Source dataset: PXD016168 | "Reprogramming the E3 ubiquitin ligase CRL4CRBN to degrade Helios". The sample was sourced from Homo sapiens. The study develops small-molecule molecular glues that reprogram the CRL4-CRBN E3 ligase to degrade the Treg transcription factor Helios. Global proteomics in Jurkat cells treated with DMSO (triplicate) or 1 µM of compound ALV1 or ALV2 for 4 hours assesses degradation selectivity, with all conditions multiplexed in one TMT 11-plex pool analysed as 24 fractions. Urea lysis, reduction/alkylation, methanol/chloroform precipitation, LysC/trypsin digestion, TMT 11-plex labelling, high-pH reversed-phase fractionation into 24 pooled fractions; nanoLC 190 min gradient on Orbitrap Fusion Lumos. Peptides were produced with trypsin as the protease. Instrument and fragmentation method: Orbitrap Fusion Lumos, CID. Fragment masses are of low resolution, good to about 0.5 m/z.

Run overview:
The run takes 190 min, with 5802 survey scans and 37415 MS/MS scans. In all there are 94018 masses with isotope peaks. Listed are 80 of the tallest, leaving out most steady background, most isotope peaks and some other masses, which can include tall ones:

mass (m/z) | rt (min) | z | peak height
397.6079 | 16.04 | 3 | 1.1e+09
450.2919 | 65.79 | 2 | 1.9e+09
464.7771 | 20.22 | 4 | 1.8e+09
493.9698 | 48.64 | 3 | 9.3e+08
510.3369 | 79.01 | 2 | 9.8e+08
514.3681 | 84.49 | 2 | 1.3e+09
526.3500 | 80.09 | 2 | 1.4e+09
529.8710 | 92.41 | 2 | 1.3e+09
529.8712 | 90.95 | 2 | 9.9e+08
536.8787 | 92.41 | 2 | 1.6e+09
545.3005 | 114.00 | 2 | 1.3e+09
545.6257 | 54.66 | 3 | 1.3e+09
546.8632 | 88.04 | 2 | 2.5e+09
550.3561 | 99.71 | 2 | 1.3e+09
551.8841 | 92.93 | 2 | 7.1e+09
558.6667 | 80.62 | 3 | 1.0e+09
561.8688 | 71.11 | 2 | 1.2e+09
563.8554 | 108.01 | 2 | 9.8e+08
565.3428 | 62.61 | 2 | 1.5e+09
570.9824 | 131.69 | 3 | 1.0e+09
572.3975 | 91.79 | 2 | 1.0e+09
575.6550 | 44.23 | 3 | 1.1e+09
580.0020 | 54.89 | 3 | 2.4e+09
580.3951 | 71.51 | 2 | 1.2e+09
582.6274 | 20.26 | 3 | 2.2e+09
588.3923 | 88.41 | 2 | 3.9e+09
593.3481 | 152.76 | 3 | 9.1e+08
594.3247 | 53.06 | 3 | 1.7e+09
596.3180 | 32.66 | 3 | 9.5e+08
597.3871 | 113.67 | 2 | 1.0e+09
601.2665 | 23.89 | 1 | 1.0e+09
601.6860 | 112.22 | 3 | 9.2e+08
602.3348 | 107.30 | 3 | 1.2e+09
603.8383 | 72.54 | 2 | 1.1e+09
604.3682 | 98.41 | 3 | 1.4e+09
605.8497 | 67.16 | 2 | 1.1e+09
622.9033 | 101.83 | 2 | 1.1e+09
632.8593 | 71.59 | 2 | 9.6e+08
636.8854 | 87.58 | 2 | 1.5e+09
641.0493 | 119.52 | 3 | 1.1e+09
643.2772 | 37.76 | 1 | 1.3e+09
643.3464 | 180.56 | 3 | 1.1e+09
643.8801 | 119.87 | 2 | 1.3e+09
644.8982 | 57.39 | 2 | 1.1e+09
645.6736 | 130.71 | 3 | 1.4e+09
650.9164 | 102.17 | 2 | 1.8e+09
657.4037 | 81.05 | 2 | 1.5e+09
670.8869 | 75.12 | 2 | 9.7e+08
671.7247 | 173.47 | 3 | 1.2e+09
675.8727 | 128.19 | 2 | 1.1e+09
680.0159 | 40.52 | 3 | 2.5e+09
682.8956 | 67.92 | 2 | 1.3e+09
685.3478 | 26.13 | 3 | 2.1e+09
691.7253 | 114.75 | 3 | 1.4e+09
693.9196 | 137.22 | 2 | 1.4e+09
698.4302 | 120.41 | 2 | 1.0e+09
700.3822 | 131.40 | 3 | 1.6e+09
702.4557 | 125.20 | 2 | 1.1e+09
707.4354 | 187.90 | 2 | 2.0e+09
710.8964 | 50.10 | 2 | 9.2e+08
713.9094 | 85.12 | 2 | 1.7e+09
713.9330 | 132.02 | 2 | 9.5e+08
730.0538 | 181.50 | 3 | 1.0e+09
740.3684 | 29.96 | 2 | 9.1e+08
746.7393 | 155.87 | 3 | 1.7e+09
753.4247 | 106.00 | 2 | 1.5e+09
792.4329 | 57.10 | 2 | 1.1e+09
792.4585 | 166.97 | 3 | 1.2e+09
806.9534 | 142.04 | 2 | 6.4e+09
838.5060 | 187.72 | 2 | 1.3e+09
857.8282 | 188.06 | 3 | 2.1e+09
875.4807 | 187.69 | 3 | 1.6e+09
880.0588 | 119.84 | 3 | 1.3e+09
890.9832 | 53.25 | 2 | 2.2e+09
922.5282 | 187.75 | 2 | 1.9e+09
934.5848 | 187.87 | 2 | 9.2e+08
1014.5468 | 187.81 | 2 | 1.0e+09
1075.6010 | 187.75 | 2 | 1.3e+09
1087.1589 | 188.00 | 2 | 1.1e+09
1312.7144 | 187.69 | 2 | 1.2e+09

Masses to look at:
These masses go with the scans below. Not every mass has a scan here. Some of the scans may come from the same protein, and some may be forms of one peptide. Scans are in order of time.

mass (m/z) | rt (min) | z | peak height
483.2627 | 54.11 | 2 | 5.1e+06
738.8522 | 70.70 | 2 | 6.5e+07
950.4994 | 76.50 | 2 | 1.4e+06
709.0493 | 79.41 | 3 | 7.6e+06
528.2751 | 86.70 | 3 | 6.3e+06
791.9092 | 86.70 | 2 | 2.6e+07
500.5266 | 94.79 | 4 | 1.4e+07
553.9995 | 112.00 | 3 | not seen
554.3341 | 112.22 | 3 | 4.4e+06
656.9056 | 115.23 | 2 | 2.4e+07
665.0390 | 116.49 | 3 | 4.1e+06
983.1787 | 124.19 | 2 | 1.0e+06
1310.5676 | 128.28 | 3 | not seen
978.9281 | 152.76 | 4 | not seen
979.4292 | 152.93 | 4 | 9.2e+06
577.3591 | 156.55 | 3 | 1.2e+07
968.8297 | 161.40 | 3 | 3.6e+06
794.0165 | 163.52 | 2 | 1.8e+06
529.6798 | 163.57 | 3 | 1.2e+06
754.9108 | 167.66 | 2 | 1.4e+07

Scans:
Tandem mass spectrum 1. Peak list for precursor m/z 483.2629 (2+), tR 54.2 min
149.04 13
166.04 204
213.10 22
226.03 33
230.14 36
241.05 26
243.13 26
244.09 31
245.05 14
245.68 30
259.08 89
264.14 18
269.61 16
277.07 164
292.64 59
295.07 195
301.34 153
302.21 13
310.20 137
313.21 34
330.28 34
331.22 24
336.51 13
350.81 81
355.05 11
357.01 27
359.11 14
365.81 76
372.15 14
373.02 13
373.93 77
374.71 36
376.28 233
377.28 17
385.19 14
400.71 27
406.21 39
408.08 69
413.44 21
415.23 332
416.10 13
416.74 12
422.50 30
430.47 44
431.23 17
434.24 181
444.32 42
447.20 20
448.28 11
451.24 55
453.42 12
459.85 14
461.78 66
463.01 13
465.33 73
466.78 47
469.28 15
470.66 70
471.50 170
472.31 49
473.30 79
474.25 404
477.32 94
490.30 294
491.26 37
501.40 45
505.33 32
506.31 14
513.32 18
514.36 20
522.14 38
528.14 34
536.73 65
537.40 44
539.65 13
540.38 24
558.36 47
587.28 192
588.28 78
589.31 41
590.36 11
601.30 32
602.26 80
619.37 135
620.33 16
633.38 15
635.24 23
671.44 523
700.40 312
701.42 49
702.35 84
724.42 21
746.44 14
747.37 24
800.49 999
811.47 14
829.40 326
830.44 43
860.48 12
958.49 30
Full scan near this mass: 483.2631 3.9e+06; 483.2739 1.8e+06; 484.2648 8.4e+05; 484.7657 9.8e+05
Peak identities:
y1 +M[Oxidation] 166.04
y2 +E 295.07
y3 +L 408.08
y4 +G 465.33
y5 +G 522.14
y6 +L 635.24
b2 +[TMT6plex]-TL 444.32
b3 +G 501.40
b4 +G 558.36
b5 +L 671.44
b6 +E 800.49
y2-H2O 277.07
b4-H2O 540.38
a3 473.30
precursor-H2O²⁺ 474.25
Peptide: [TMT6plex]-TLGGLEM[Oxidation] [99%]

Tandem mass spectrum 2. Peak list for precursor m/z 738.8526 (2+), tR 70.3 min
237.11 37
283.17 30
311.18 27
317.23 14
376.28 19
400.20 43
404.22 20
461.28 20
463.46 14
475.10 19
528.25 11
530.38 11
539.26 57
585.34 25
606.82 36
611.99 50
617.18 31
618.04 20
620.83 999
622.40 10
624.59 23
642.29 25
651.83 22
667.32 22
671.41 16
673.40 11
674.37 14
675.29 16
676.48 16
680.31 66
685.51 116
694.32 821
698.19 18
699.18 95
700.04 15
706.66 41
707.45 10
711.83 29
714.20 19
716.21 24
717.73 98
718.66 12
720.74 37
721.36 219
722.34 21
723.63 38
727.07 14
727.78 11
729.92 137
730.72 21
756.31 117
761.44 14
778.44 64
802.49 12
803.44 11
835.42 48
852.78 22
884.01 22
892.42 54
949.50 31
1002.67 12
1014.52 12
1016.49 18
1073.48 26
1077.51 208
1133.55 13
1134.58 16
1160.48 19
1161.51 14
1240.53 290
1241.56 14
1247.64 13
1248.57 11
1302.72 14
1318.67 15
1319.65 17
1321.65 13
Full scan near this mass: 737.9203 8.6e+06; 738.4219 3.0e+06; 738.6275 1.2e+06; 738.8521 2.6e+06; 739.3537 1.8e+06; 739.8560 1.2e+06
Peak identities:
y2 +FA 237.11
y3 +Y 400.20
y5 +GQ 585.34
y6 +G 642.29
y7 +G 699.18
y8 +G 756.31
y11 +GPY 1073.48
b5 721.36
b6 +G 778.44
b7 +G 835.42
b8 +G 892.42
b9 +G 949.50
b10 +Q 1077.51
b11 +Y 1240.53
precursor-H2O²⁺ 729.92
y7+i 700.04
b5+i 722.34
b11+i 1241.56
Peptide: [TMT6plex]-SSGPYGGGGQYFA [99%]

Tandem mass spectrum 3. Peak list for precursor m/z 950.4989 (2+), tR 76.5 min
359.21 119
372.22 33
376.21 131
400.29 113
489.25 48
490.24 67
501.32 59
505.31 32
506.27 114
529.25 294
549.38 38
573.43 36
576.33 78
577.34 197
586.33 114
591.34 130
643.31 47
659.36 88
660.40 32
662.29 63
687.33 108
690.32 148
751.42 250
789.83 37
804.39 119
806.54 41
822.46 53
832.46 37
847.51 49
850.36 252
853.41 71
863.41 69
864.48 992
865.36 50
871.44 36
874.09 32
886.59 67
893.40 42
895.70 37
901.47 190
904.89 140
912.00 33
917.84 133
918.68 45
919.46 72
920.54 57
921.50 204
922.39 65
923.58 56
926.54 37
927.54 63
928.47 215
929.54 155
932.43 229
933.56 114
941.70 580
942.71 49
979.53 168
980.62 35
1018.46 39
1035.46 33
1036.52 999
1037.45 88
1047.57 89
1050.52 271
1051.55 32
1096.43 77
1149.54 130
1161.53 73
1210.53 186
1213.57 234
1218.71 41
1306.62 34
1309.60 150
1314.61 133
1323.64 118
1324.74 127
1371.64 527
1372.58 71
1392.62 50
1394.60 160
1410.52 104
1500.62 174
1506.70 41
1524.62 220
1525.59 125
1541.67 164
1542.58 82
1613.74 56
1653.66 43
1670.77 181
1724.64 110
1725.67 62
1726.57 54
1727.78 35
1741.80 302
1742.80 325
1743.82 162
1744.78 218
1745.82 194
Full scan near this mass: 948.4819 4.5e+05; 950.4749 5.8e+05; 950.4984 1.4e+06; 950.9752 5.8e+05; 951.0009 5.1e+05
Peak identities:
y1 +K[TMT6plex] 376.21
y3 +TN 591.34
y4 +C[Carbamidomethyl] 751.42
y5 +L 864.48
y6 +D 979.53
y7 +A 1050.52
y8 +Y 1213.57
y9 +T 1314.61
y10 +G 1371.64
y11 +E 1500.62
y12 +I 1613.74
b2 +[TMT6plex]-GI 400.29
b3 +E 529.25
b4 +G 586.33
b5 +T 687.33
b6 +Y 850.36
b7 +A 921.50
b8 +D 1036.52
b9 +L 1149.54
b10 +C[Carbamidomethyl] 1309.60
b11 +T 1410.52
b12 +N 1524.62
y1-NH3 359.21
y5-NH3 847.51
b6-H2O 832.46
b8-H2O 1018.46
b11-H2O 1392.62
b12-H2O 1506.70
a2 372.22
a3 501.32
a5 659.36
a6 822.46
precursor-H2O²⁺ 941.70
y5+i 865.36
b7+i 922.39
y6+i 980.62
b8+i 1037.45
y7+i 1051.55
y10+i 1372.58
b12+i 1525.59
Peptide: [TMT6plex]-GIEGTYADLC[Carbamidomethyl]TNK[TMT6plex] [99%]

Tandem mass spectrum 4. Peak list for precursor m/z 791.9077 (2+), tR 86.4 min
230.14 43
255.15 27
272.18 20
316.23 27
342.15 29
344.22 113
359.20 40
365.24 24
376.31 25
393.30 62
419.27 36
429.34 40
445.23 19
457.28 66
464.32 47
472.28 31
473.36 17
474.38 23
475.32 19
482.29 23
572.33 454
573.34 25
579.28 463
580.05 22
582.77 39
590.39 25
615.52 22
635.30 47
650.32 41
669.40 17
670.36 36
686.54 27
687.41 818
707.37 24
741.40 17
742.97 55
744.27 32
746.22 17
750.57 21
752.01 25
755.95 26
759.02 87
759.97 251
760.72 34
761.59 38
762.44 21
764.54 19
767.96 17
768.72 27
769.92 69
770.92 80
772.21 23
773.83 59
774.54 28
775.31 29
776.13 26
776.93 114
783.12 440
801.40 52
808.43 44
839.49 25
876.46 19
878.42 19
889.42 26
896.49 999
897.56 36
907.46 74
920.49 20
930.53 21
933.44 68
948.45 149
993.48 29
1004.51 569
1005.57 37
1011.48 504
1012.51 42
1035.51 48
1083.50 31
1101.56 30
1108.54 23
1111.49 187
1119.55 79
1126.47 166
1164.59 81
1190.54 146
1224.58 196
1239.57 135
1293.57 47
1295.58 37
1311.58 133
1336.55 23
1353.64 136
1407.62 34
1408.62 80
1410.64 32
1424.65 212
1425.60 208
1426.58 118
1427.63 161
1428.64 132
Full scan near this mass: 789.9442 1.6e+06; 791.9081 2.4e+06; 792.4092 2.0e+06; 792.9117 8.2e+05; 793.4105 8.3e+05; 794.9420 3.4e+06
Peak identities:
y3 +MLR 419.27
y6 +VQE 775.31
y8 +GT 933.44
y9 +A 1004.51
y10 +D 1119.55
y11 +A 1190.54
b1 +[TMT6plex]-Y 393.30
b2 +A 464.32
b3 +D 579.28
b4 +A 650.32
b5 +G 707.37
b6 +T 808.43
b7 +V 907.46
b8 +Q 1035.51
b9 +E 1164.59
b10 +M 1295.58
b11 +L 1408.62
y10-H2O 1101.56
b7-H2O 889.42
a1 365.24
precursor-H2O²⁺ 783.12
y9+i 1005.57
Peptide: [TMT6plex]-YADAGTVQEMLR [99%]

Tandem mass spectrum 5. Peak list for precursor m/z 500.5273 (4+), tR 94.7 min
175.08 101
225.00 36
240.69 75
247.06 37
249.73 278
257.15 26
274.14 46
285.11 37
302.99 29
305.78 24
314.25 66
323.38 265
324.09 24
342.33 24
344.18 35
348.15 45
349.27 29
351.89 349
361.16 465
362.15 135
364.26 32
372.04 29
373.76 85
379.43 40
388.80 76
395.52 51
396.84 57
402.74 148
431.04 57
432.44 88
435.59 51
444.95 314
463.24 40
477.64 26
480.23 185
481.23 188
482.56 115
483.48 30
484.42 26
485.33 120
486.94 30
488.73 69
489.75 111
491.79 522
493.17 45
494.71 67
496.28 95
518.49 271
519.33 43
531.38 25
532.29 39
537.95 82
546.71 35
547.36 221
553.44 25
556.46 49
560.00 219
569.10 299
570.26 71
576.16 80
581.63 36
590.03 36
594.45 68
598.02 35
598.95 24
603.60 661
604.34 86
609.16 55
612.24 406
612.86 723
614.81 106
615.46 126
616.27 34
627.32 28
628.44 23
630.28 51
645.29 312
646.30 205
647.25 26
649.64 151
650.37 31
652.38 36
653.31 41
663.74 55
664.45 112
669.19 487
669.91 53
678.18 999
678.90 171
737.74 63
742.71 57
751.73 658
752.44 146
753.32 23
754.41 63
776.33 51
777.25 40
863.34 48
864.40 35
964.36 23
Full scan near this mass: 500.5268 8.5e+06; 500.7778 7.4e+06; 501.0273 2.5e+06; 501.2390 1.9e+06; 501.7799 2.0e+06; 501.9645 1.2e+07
Peak identities:
y1 +R 175.08
y2 +V 274.14
y3 +S 361.16
y4²⁺ +H 249.73
y5 +F 645.29
y5²⁺ 323.38
y6 +M 776.33
y7²⁺ +S 432.44
y8²⁺ +T 482.56
y11²⁺ +SVF 649.64
b2²⁺ +[TMT6plex]-K[TMT6plex]D 351.89
b4²⁺ +SV 444.95
b5²⁺ +F 518.49
b6²⁺ +T 569.10
b7²⁺ +S 612.24
b8²⁺ +M 678.18
b9²⁺ +F 751.73
b11³⁺ +HS 576.16
y4-H2O 480.23
y4-NH3 481.23
b6-H2O²⁺ 560.00
y9-H2O²⁺ or b10³⁺ 547.36
precursor-H2O⁴⁺ 496.28
y3+i 362.15
Peptide: [TMT6plex]-K[TMT6plex]DSVFTSMFHSVR [99%]

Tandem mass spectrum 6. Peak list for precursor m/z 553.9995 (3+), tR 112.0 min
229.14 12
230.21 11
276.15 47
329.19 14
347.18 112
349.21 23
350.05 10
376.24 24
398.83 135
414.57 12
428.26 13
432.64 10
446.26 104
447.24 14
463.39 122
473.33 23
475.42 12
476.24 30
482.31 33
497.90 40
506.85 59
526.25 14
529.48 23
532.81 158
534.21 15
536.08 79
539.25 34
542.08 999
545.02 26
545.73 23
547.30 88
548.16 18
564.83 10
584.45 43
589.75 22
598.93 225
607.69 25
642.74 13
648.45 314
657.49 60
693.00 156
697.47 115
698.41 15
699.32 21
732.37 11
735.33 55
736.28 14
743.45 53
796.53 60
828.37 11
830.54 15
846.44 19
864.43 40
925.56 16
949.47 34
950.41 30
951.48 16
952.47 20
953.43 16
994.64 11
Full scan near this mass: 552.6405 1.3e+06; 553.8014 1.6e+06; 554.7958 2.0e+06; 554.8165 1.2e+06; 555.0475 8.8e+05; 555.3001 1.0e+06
Peak identities:
y2 +TR 276.15
y3 +A 347.18
y4 +V 446.26
y5 +T 547.30
y6 +T 648.45
y7 +S 735.33
y8 +E 864.43
y9²⁺ +V 482.31
y10²⁺ +L 539.25
b3 +[TMT6plex]-QLL 584.45
b4 +L 697.47
b5 +V 796.53
b5²⁺ 398.83
b6 +E 925.56
b6²⁺ 463.39
b7²⁺ +S 506.85
b10²⁺ +TTV 657.49
b11²⁺ +A 693.00
b12²⁺ +T 743.45
y9-H2O²⁺ 473.33
b7-H2O²⁺ 497.90
b9-H2O²⁺ 598.93
y4+i 447.24
y5+i 548.16
b4+i 698.41
y7+i 736.28
Peptide: [TMT6plex]-QLLLVESTTVATR [99%]

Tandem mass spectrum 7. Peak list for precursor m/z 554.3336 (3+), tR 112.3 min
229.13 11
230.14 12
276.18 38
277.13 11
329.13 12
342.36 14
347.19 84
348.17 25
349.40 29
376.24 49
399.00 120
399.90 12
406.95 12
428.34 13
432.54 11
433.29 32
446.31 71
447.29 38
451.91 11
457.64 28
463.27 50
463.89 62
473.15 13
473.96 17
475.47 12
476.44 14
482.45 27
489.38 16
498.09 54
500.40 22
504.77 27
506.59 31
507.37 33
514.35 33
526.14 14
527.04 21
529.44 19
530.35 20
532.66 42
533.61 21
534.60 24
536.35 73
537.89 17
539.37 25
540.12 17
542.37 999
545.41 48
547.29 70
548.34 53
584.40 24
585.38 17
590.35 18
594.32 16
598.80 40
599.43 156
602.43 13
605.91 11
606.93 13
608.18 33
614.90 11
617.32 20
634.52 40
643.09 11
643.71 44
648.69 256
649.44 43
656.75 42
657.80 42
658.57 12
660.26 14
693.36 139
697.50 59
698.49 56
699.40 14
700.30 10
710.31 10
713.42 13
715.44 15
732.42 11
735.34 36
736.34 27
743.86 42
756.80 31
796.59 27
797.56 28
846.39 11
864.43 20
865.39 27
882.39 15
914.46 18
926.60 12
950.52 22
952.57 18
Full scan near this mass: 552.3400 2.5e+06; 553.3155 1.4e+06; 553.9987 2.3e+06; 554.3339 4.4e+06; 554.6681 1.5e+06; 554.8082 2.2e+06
Peak identities:
y2 +TR 276.18
y3 +A 347.19
y4 +V 446.31
y5 +T 547.29
y7 +ST 735.34
y9²⁺ +VE 482.45
b3 +[TMT6plex]-QLL 584.40
b4 +L 697.50
b5 +V 796.59
b5²⁺ 399.00
b6²⁺ +E 463.27
b11²⁺ 693.36
b10-H2O²⁺ 648.69
Peptide: [TMT6plex]-QLLLVESTTVATR as its M+1 isotope [90%]; or [TMT6plex]-Q[Deamidated]LLLVESTTVATR [10%]

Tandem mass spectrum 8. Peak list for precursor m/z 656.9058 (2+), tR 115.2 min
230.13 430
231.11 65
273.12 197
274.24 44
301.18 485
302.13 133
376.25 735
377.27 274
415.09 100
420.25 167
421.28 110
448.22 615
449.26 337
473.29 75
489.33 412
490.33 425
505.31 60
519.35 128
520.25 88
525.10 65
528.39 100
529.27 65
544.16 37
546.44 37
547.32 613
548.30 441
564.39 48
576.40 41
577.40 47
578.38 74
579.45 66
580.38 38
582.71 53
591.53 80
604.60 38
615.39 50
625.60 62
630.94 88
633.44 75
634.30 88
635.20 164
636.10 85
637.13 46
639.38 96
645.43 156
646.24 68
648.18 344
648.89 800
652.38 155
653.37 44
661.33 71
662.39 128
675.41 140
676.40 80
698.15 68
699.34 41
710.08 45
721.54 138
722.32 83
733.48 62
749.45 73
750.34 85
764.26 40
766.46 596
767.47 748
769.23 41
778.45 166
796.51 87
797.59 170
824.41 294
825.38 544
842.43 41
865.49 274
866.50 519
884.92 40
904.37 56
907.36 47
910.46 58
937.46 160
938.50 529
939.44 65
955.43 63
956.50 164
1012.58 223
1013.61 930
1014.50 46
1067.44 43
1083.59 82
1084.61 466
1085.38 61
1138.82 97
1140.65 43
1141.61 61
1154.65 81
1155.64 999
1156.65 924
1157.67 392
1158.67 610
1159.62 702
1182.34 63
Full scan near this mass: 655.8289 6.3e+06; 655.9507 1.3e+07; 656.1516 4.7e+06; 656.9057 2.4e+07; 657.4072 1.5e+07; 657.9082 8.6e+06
Peak identities:
y1 +K[TMT6plex] 376.25
y2 +L 489.33
y3 +Y 652.38
y4 +N 766.46
y5 +V 865.49
y6 +F 1012.58
b1 +[TMT6plex]-A 301.18
b2 +F 448.22
b3 +V 547.32
b4 +N 661.33
b5 +Y 824.41
b6 +L 937.46
y3-H2O 634.30
y4-NH3 749.45
a1 273.12
a2 420.25
a3 519.35
precursor-H2O²⁺ 648.18
precursor-NH3²⁺ 648.89
y3+i 653.37
Peptide: [TMT6plex]-AFVNYLK[TMT6plex] [99%]

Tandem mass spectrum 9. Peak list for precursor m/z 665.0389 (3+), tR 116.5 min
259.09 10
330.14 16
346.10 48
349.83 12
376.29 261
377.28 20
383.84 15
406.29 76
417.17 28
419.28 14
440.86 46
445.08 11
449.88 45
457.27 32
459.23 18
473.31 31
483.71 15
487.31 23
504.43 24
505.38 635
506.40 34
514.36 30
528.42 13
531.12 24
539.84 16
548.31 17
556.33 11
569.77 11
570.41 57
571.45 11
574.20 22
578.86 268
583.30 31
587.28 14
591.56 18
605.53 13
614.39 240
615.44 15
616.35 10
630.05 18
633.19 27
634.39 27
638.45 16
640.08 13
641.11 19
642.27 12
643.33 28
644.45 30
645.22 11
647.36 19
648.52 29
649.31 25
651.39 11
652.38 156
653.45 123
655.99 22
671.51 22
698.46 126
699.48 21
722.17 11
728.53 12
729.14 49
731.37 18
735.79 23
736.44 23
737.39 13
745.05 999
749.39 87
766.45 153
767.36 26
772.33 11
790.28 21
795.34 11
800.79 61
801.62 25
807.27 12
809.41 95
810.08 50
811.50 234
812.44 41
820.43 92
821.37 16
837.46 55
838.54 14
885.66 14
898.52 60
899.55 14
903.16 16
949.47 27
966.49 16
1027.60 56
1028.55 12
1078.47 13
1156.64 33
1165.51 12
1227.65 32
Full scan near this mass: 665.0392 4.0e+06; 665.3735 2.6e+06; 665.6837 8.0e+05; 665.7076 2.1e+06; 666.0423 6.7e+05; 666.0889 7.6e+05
Peak identities:
y1 +K[TMT6plex] 376.29
y2 +E 505.38
y3 +F 652.38
y4 +N 766.45
y5 +A 837.46
y9²⁺ 648.52
b2 +[TMT6plex]-QV 457.27
b3 +L 570.41
b4 +Q 698.46
b5 +I 811.50
b6 +S 898.52
b6²⁺ 449.88
b7 +E 1027.60
b7²⁺ 514.36
b8 +E 1156.64
b8²⁺ 578.86
b9 +A 1227.65
b9²⁺ 614.39
b10²⁺ +N 671.51
b11²⁺ +F 745.05
y2-H2O 487.31
y4-NH3 749.39
y5-NH3 820.43
y6-NH3 949.47
b6-H2O²⁺ 440.86
b12²⁺ or y12-H2O²⁺ 809.41
y1+i 377.28
y2+i 506.40
b3+i 571.45
b4+i 699.48
y4+i 767.36
b5+i 812.44
y5-NH3+i 821.37
y5+i 838.54
b6+i 899.55
b7+i 1028.55
Peptide: [TMT6plex]-QVLQISEEANFEK[TMT6plex] [99%]

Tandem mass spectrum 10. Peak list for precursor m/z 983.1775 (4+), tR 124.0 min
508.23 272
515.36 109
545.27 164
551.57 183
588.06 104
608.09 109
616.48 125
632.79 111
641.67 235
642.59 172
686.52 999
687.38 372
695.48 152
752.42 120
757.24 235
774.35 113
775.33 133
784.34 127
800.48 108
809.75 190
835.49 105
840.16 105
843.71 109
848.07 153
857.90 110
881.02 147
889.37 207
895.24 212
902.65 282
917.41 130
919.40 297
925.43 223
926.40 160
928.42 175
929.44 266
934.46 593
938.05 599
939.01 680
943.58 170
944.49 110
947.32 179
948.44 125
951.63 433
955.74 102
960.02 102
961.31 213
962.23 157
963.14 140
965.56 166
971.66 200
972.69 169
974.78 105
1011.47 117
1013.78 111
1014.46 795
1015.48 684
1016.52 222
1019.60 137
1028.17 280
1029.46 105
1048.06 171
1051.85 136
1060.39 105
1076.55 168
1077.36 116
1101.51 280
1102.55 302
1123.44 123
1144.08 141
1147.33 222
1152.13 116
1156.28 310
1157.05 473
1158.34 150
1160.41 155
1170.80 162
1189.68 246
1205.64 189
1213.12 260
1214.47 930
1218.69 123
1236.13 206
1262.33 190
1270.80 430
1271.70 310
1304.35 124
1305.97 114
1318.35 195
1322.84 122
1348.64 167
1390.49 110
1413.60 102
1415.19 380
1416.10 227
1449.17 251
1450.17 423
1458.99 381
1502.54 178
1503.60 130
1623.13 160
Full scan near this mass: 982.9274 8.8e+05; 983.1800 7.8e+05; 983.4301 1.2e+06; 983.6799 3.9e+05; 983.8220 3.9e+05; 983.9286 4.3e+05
Peak identities:
y6 686.52
y8 +C[Carbamidomethyl]A 917.41
y9 +P 1014.46
y10 +S 1101.51
y16²⁺ 938.05
y19²⁺ +C[Carbamidomethyl]YN 1156.28
y21²⁺ +LD 1270.80
y22²⁺ +A 1305.97
b3 +[TMT6plex]-NNS 545.27
b7 928.42
b8 +T 1029.46
b13 1502.54
b17²⁺ 1028.17
b8-H2O 1011.47
y7 or b5 757.24
y18²⁺ or b18²⁺ 1076.55
y20²⁺ or b10-NH3 1214.47
y6+i 687.38
b13+i 1503.60
Peptide: [TMT6plex]-NNSPDGNTDSSALDC[Carbamidomethyl]YNPM[Oxidation]TNQWSPC[Carbamidomethyl]APMSVPR as its M+1 isotope [75%]; or [TMT6plex]-NNSPDGNTDSSALDC[Carbamidomethyl]YNPM[Oxidation]TN[Deamidated]QWSPC[Carbamidomethyl]APMSVPR [10%]; or [TMT6plex]-NNSPDGNTDSSALDC[Carbamidomethyl]YN[Deamidated]PM[Oxidation]TNQWSPC[Carbamidomethyl]APMSVPR [5%]

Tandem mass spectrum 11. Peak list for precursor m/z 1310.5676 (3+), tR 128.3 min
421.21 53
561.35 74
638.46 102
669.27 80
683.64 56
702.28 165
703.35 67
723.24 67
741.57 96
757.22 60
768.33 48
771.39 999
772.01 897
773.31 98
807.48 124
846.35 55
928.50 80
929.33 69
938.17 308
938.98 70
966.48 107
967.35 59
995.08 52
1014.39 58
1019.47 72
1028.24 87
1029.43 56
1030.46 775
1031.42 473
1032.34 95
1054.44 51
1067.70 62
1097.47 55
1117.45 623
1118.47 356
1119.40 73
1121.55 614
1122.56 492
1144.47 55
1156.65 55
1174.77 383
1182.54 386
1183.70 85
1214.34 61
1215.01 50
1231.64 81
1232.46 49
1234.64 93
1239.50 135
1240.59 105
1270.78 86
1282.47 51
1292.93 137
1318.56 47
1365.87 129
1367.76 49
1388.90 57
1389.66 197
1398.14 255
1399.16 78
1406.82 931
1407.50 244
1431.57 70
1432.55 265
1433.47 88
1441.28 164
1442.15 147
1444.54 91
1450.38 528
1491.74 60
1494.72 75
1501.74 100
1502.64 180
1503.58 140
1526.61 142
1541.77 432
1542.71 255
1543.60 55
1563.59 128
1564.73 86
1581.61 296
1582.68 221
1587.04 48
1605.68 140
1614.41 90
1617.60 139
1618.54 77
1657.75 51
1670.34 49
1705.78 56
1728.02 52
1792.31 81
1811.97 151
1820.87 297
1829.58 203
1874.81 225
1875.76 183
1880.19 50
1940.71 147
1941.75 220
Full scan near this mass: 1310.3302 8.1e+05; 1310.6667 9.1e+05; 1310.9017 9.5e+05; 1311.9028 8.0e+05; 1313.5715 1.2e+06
Peak identities:
y6 702.28
y7 +A 773.31
y9 +PC[Carbamidomethyl] 1030.46
y10 +S 1117.45
y12 +QW 1431.57
y16 1874.81
y16²⁺ 938.17
y17²⁺ +N 995.08
y19²⁺ +C[Carbamidomethyl]Y 1156.65
y21²⁺ +LD 1270.78
b5 757.22
b7 +GN 928.50
b9 +TD 1144.47
b10 +S 1231.64
b11 +S 1318.56
b12 +A 1389.66
b13 +L 1502.64
b14 +D 1617.60
b16 +C[Carbamidomethyl]Y 1940.71
b17²⁺ +N 1028.24
b23²⁺ 1406.82
b24²⁺ +S 1450.38
b27²⁺ +PC[Carbamidomethyl]A 1614.41
b31²⁺ 1829.58
b24-H2O²⁺ 1441.28
y6+i 703.35
y9+i 1031.42
y10+i 1118.47
b10+i 1232.46
b13+i 1503.58
b14+i 1618.54
y16+i 1875.76
Peptide: [TMT6plex]-NNSPDGNTDSSALDC[Carbamidomethyl]YNPMTNQWSPC[Carbamidomethyl]APM[Oxidation]SVPR as its M+1 isotope [85%]; or [TMT6plex]-NNSPDGNTDSSALDC[Carbamidomethyl]YNPMTN[Deamidated]QWSPC[Carbamidomethyl]APM[Oxidation]SVPR [5%]; or [TMT6plex]-NNSPDGNTDSSALDC[Carbamidomethyl]YN[Deamidated]PMTNQWSPC[Carbamidomethyl]APM[Oxidation]SVPR [5%]

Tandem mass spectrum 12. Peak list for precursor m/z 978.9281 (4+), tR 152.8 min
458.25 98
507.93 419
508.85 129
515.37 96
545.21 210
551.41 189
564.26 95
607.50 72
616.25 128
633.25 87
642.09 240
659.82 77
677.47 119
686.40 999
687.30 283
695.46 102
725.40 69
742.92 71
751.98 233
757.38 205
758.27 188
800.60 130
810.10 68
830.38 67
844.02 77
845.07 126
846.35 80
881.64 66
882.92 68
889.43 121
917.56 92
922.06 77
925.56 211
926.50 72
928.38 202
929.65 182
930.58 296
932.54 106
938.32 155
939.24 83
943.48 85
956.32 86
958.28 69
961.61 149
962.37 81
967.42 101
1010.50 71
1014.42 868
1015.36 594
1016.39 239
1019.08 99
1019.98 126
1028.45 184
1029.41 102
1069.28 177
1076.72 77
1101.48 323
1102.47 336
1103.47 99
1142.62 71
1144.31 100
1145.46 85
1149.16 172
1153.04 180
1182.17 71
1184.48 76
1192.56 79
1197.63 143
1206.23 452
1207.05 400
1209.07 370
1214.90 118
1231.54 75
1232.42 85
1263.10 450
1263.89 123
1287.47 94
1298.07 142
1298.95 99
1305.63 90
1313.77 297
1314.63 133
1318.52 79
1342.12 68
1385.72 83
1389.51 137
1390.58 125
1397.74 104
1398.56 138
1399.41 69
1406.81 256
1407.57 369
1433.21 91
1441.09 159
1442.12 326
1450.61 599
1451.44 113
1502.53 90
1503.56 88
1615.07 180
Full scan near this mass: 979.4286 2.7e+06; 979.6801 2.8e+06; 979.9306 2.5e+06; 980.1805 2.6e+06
Peak identities:
y6 686.40
y9 +PC[Carbamidomethyl]A 1014.42
y9²⁺ 507.93
y10 +S 1101.48
y10²⁺ 551.41
y11 +W 1287.47
y15²⁺ 881.64
y20²⁺ 1206.23
y22²⁺ +AL 1298.07
b3 +[TMT6plex]-NNS 545.21
b7 928.38
b10 +TDS 1231.54
b11 +S 1318.52
b11²⁺ 659.82
b12 +A 1389.51
b18²⁺ 1076.72
b20²⁺ +MT 1192.56
b22²⁺ +NQ 1313.77
b23²⁺ +W 1406.81
y12-NH3 1398.56
b17-H2O²⁺ 1019.08
b24-H2O²⁺ 1441.09
y4 or b2 458.25
y7 or b5 757.38
y6+i 687.30
y9+i 1015.36
b12+i 1390.58
y12-NH3+i 1399.41
Peptide: [TMT6plex]-NNSPDGNTDSSALDC[Carbamidomethyl]YNPMTNQWSPC[Carbamidomethyl]APMSVPR [99%]

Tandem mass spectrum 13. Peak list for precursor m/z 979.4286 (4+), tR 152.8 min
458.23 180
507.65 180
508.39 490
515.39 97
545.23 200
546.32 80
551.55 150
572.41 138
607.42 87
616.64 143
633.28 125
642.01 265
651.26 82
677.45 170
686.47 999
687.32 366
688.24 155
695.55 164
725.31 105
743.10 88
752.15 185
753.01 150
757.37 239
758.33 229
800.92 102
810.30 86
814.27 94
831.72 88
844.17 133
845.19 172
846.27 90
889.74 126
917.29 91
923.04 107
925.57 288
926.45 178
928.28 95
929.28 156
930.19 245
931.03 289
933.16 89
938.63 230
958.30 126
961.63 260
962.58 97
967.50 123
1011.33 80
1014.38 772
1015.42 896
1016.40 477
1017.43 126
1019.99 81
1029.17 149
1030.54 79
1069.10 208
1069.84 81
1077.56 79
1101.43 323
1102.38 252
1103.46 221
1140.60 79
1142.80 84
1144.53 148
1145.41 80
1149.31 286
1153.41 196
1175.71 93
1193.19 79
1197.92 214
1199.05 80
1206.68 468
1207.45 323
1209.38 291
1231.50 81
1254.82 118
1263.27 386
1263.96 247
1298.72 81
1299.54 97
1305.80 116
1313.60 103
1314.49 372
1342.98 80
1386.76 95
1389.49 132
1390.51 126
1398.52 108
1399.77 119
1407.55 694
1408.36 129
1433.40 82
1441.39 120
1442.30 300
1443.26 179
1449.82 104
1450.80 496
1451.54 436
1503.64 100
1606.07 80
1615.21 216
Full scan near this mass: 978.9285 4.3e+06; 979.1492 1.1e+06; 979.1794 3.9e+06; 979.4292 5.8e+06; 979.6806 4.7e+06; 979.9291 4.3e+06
Peak identities:
y6 686.47
y8 +C[Carbamidomethyl]A 917.29
y9 +P 1014.38
y10 +S 1101.43
y16²⁺ 930.19
y25²⁺ 1442.30
b3 +[TMT6plex]-NNS 545.23
b6 +PDG 814.27
b7 +N 928.28
b9 +TD 1144.53
b10 +S 1231.50
b12 +SA 1389.49
b22²⁺ 1313.60
b8-H2O 1011.33
y4 or b2 458.23
y7 or b5 757.37
b3+i 546.32
y6+i 687.32
y10+i 1102.38
b9+i 1145.41
b12+i 1390.51
Peptide: [TMT6plex]-NNSPDGNTDSSALDC[Carbamidomethyl]YNPMTNQWSPC[Carbamidomethyl]APMSVPR as its M+2 isotope [20%]; or [TMT6plex]-N[Deamidated]NSPDGNTDSSALDC[Carbamidomethyl]YNPMTNQWSPC[Carbamidomethyl]APMSVPR as its M+1 isotope [20%]; or [TMT6plex]-NNSPDGNTDSSALDC[Carbamidomethyl]YN[Deamidated]PMTNQWSPC[Carbamidomethyl]APMSVPR as its M+1 isotope [15%]; or [TMT6plex]-NNSPDGN[Deamidated]TDSSALDC[Carbamidomethyl]YNPMTNQWSPC[Carbamidomethyl]APMSVPR as its M+1 isotope [15%]

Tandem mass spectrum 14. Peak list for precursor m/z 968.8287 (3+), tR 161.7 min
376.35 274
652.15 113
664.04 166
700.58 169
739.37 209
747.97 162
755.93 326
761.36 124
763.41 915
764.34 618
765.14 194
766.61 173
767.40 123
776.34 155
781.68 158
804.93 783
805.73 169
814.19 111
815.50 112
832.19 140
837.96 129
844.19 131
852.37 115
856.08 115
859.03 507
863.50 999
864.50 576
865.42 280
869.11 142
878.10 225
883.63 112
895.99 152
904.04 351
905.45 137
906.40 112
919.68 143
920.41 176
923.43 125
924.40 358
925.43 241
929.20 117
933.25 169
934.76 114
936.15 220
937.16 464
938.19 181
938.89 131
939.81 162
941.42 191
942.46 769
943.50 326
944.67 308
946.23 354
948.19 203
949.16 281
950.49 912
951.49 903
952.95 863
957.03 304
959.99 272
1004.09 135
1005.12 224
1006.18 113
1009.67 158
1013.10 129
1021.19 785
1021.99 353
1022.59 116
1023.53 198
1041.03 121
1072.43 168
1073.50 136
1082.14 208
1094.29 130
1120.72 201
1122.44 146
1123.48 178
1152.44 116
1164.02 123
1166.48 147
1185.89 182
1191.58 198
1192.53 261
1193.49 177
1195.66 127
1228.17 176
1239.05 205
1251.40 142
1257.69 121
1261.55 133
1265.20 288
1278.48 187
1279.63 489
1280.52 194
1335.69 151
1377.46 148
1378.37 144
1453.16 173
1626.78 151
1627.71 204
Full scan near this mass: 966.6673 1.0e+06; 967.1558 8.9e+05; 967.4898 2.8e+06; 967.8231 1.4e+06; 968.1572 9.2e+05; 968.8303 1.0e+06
Peak identities:
y1 +K[TMT6plex] 376.35
y4 +N[Deamidated]FE 767.40
y5 +P 864.50
y6 +S 951.49
y7 +A 1022.59
y9 +QE 1279.63
b5 763.41
b15²⁺ 942.46
b17²⁺ +AS 1021.19
b21²⁺ 1265.20
b9-H2O or b20-H2O²⁺ 1191.58
y5+i 865.42
y9+i 1280.52
Peptide: [TMT6plex]-TDAFVPVYSDSTIQEASPN[Deamidated]FEK[TMT6plex] [60%]; or [TMT6plex]-TDAFVPVYSDSTIQEASPNFEK[TMT6plex] as its M+1 isotope [20%]; or [TMT6plex]-TDAFVPVYSDSTIQ[Deamidated]EASPNFEK[TMT6plex] [10%]

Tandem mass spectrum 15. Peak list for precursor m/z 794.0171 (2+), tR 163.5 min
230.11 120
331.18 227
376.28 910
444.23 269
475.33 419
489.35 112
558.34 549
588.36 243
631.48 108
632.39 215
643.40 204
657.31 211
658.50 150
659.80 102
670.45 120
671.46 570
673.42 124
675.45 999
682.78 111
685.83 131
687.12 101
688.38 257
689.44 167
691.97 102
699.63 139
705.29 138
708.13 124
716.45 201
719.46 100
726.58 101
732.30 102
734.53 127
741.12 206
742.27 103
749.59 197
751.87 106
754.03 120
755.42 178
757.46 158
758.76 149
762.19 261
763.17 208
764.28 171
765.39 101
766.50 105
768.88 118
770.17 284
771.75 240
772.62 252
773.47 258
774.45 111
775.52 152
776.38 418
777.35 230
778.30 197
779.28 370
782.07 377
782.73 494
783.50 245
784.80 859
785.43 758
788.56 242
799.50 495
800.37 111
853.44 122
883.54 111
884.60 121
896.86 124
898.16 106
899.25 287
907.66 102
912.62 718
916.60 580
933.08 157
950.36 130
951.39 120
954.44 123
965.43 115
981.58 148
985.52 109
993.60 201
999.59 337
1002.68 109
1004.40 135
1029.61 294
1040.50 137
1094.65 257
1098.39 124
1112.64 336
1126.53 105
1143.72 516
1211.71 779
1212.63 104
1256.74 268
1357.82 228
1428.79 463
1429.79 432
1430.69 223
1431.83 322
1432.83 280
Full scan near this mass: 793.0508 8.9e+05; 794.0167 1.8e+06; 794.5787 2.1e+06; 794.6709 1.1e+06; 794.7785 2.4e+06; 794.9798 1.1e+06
Peak identities:
y1 +K[TMT6plex] 376.28
y2 +V 475.33
y3 +L 588.36
y4 +S 675.45
y5 +I 788.56
y6 +Q 916.60
y7 +L 1029.61
y8 +N 1143.72
y9 +I 1256.74
b1 +[TMT6plex]-T 331.18
b2 +I 444.23
b3 +N 558.34
b4 +L 671.46
b5 +Q 799.50
b6 +I 912.62
b7 +S 999.59
b8 +L 1112.64
b9 +V 1211.71
b7-H2O 981.58
b8-H2O 1094.65
a4 643.40
a6 884.60
precursor-H2O²⁺ 784.80
b5+i 800.37
b9+i 1212.63
Peptide: [TMT6plex]-TINLQISLVK[TMT6plex] [99%]

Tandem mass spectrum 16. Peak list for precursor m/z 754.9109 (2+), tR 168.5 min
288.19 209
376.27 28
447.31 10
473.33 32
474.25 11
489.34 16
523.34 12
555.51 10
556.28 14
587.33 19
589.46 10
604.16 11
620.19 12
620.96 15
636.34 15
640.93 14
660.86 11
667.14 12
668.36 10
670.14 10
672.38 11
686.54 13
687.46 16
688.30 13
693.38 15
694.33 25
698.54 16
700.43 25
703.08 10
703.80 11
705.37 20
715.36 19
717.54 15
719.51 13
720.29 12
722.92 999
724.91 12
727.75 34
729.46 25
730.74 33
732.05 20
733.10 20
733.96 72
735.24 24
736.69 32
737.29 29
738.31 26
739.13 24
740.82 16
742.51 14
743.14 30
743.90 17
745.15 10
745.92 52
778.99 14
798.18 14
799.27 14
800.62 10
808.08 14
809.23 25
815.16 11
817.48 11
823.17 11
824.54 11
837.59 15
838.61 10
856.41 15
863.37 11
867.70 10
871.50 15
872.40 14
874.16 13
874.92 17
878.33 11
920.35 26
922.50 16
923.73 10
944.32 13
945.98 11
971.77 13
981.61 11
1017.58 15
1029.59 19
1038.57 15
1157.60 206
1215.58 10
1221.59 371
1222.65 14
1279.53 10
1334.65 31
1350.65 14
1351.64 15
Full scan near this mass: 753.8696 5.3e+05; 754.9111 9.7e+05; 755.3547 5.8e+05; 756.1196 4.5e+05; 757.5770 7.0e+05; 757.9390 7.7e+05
Peak identities:
y2 +IR 288.19
y6 809.23
b4 700.43
b6 +GY 920.35
b8 +WD 1221.59
b9 +I 1334.65
y5-NH3 735.24
a5 729.46
precursor-H2O²⁺ 745.92
b8+i 1222.65
Peptide: [TMT6plex]-PM[Oxidation]ILGYWDIR [99%]

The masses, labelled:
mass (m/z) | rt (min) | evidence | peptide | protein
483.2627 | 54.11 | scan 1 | [TMT6plex]-TLGGLEM[Oxidation] | HYOU1
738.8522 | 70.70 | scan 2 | [TMT6plex]-SSGPYGGGGQYFA | HNRNPA1 (or a close relative)
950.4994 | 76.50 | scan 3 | [TMT6plex]-GIEGTYADLC[Carbamidomethyl]TNK[TMT6plex] | ACSL6
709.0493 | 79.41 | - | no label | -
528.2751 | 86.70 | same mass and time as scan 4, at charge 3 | [TMT6plex]-YADAGTVQEMLR | COG1
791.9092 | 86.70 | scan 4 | [TMT6plex]-YADAGTVQEMLR | COG1
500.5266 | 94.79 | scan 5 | [TMT6plex]-K[TMT6plex]DSVFTSMFHSVR | URB2
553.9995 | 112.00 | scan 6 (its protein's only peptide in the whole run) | [TMT6plex]-QLLLVESTTVATR | RIOX2 (rests on one peptide)
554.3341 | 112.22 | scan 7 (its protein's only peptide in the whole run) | [TMT6plex]-QLLLVESTTVATR as its M+1 isotope | RIOX2 (rests on one peptide)
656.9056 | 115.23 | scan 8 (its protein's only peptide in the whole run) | [TMT6plex]-AFVNYLK[TMT6plex] | MED31 (rests on one peptide)
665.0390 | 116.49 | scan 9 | [TMT6plex]-QVLQISEEANFEK[TMT6plex] | SDCCAG8
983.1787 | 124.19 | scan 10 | [TMT6plex]-NNSPDGNTDSSALDC[Carbamidomethyl]YNPM[Oxidation]TNQWSPC[Carbamidomethyl]APMSVPR as its M+1 isotope (uncertain) | KEAP1
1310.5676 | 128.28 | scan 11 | [TMT6plex]-NNSPDGNTDSSALDC[Carbamidomethyl]YNPMTNQWSPC[Carbamidomethyl]APM[Oxidation]SVPR as its M+1 isotope | KEAP1
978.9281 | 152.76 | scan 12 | [TMT6plex]-NNSPDGNTDSSALDC[Carbamidomethyl]YNPMTNQWSPC[Carbamidomethyl]APMSVPR | KEAP1
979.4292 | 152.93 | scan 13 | [TMT6plex]-NNSPDGNTDSSALDC[Carbamidomethyl]YNPMTNQWSPC[Carbamidomethyl]APMSVPR as its M+2 isotope (only a guess) | KEAP1, if the peptide is right
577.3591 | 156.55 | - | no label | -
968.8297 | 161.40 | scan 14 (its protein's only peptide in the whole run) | [TMT6plex]-TDAFVPVYSDSTIQEASPN[Deamidated]FEK[TMT6plex] (uncertain) | ANKRD12 (rests on one peptide)
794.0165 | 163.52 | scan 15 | [TMT6plex]-TINLQISLVK[TMT6plex] | URB2
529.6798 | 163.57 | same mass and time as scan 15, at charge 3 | [TMT6plex]-TINLQISLVK[TMT6plex] | URB2
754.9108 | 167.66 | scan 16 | [TMT6plex]-PM[Oxidation]ILGYWDIR | GSTM1

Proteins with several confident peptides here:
- Scans 5 and 15: 2 peptides of Unhealthy ribosome biogenesis protein 2 homolog (URB2, Q14146). These scans cover residues 92-101 and 1195-1207 of its 1524 residues.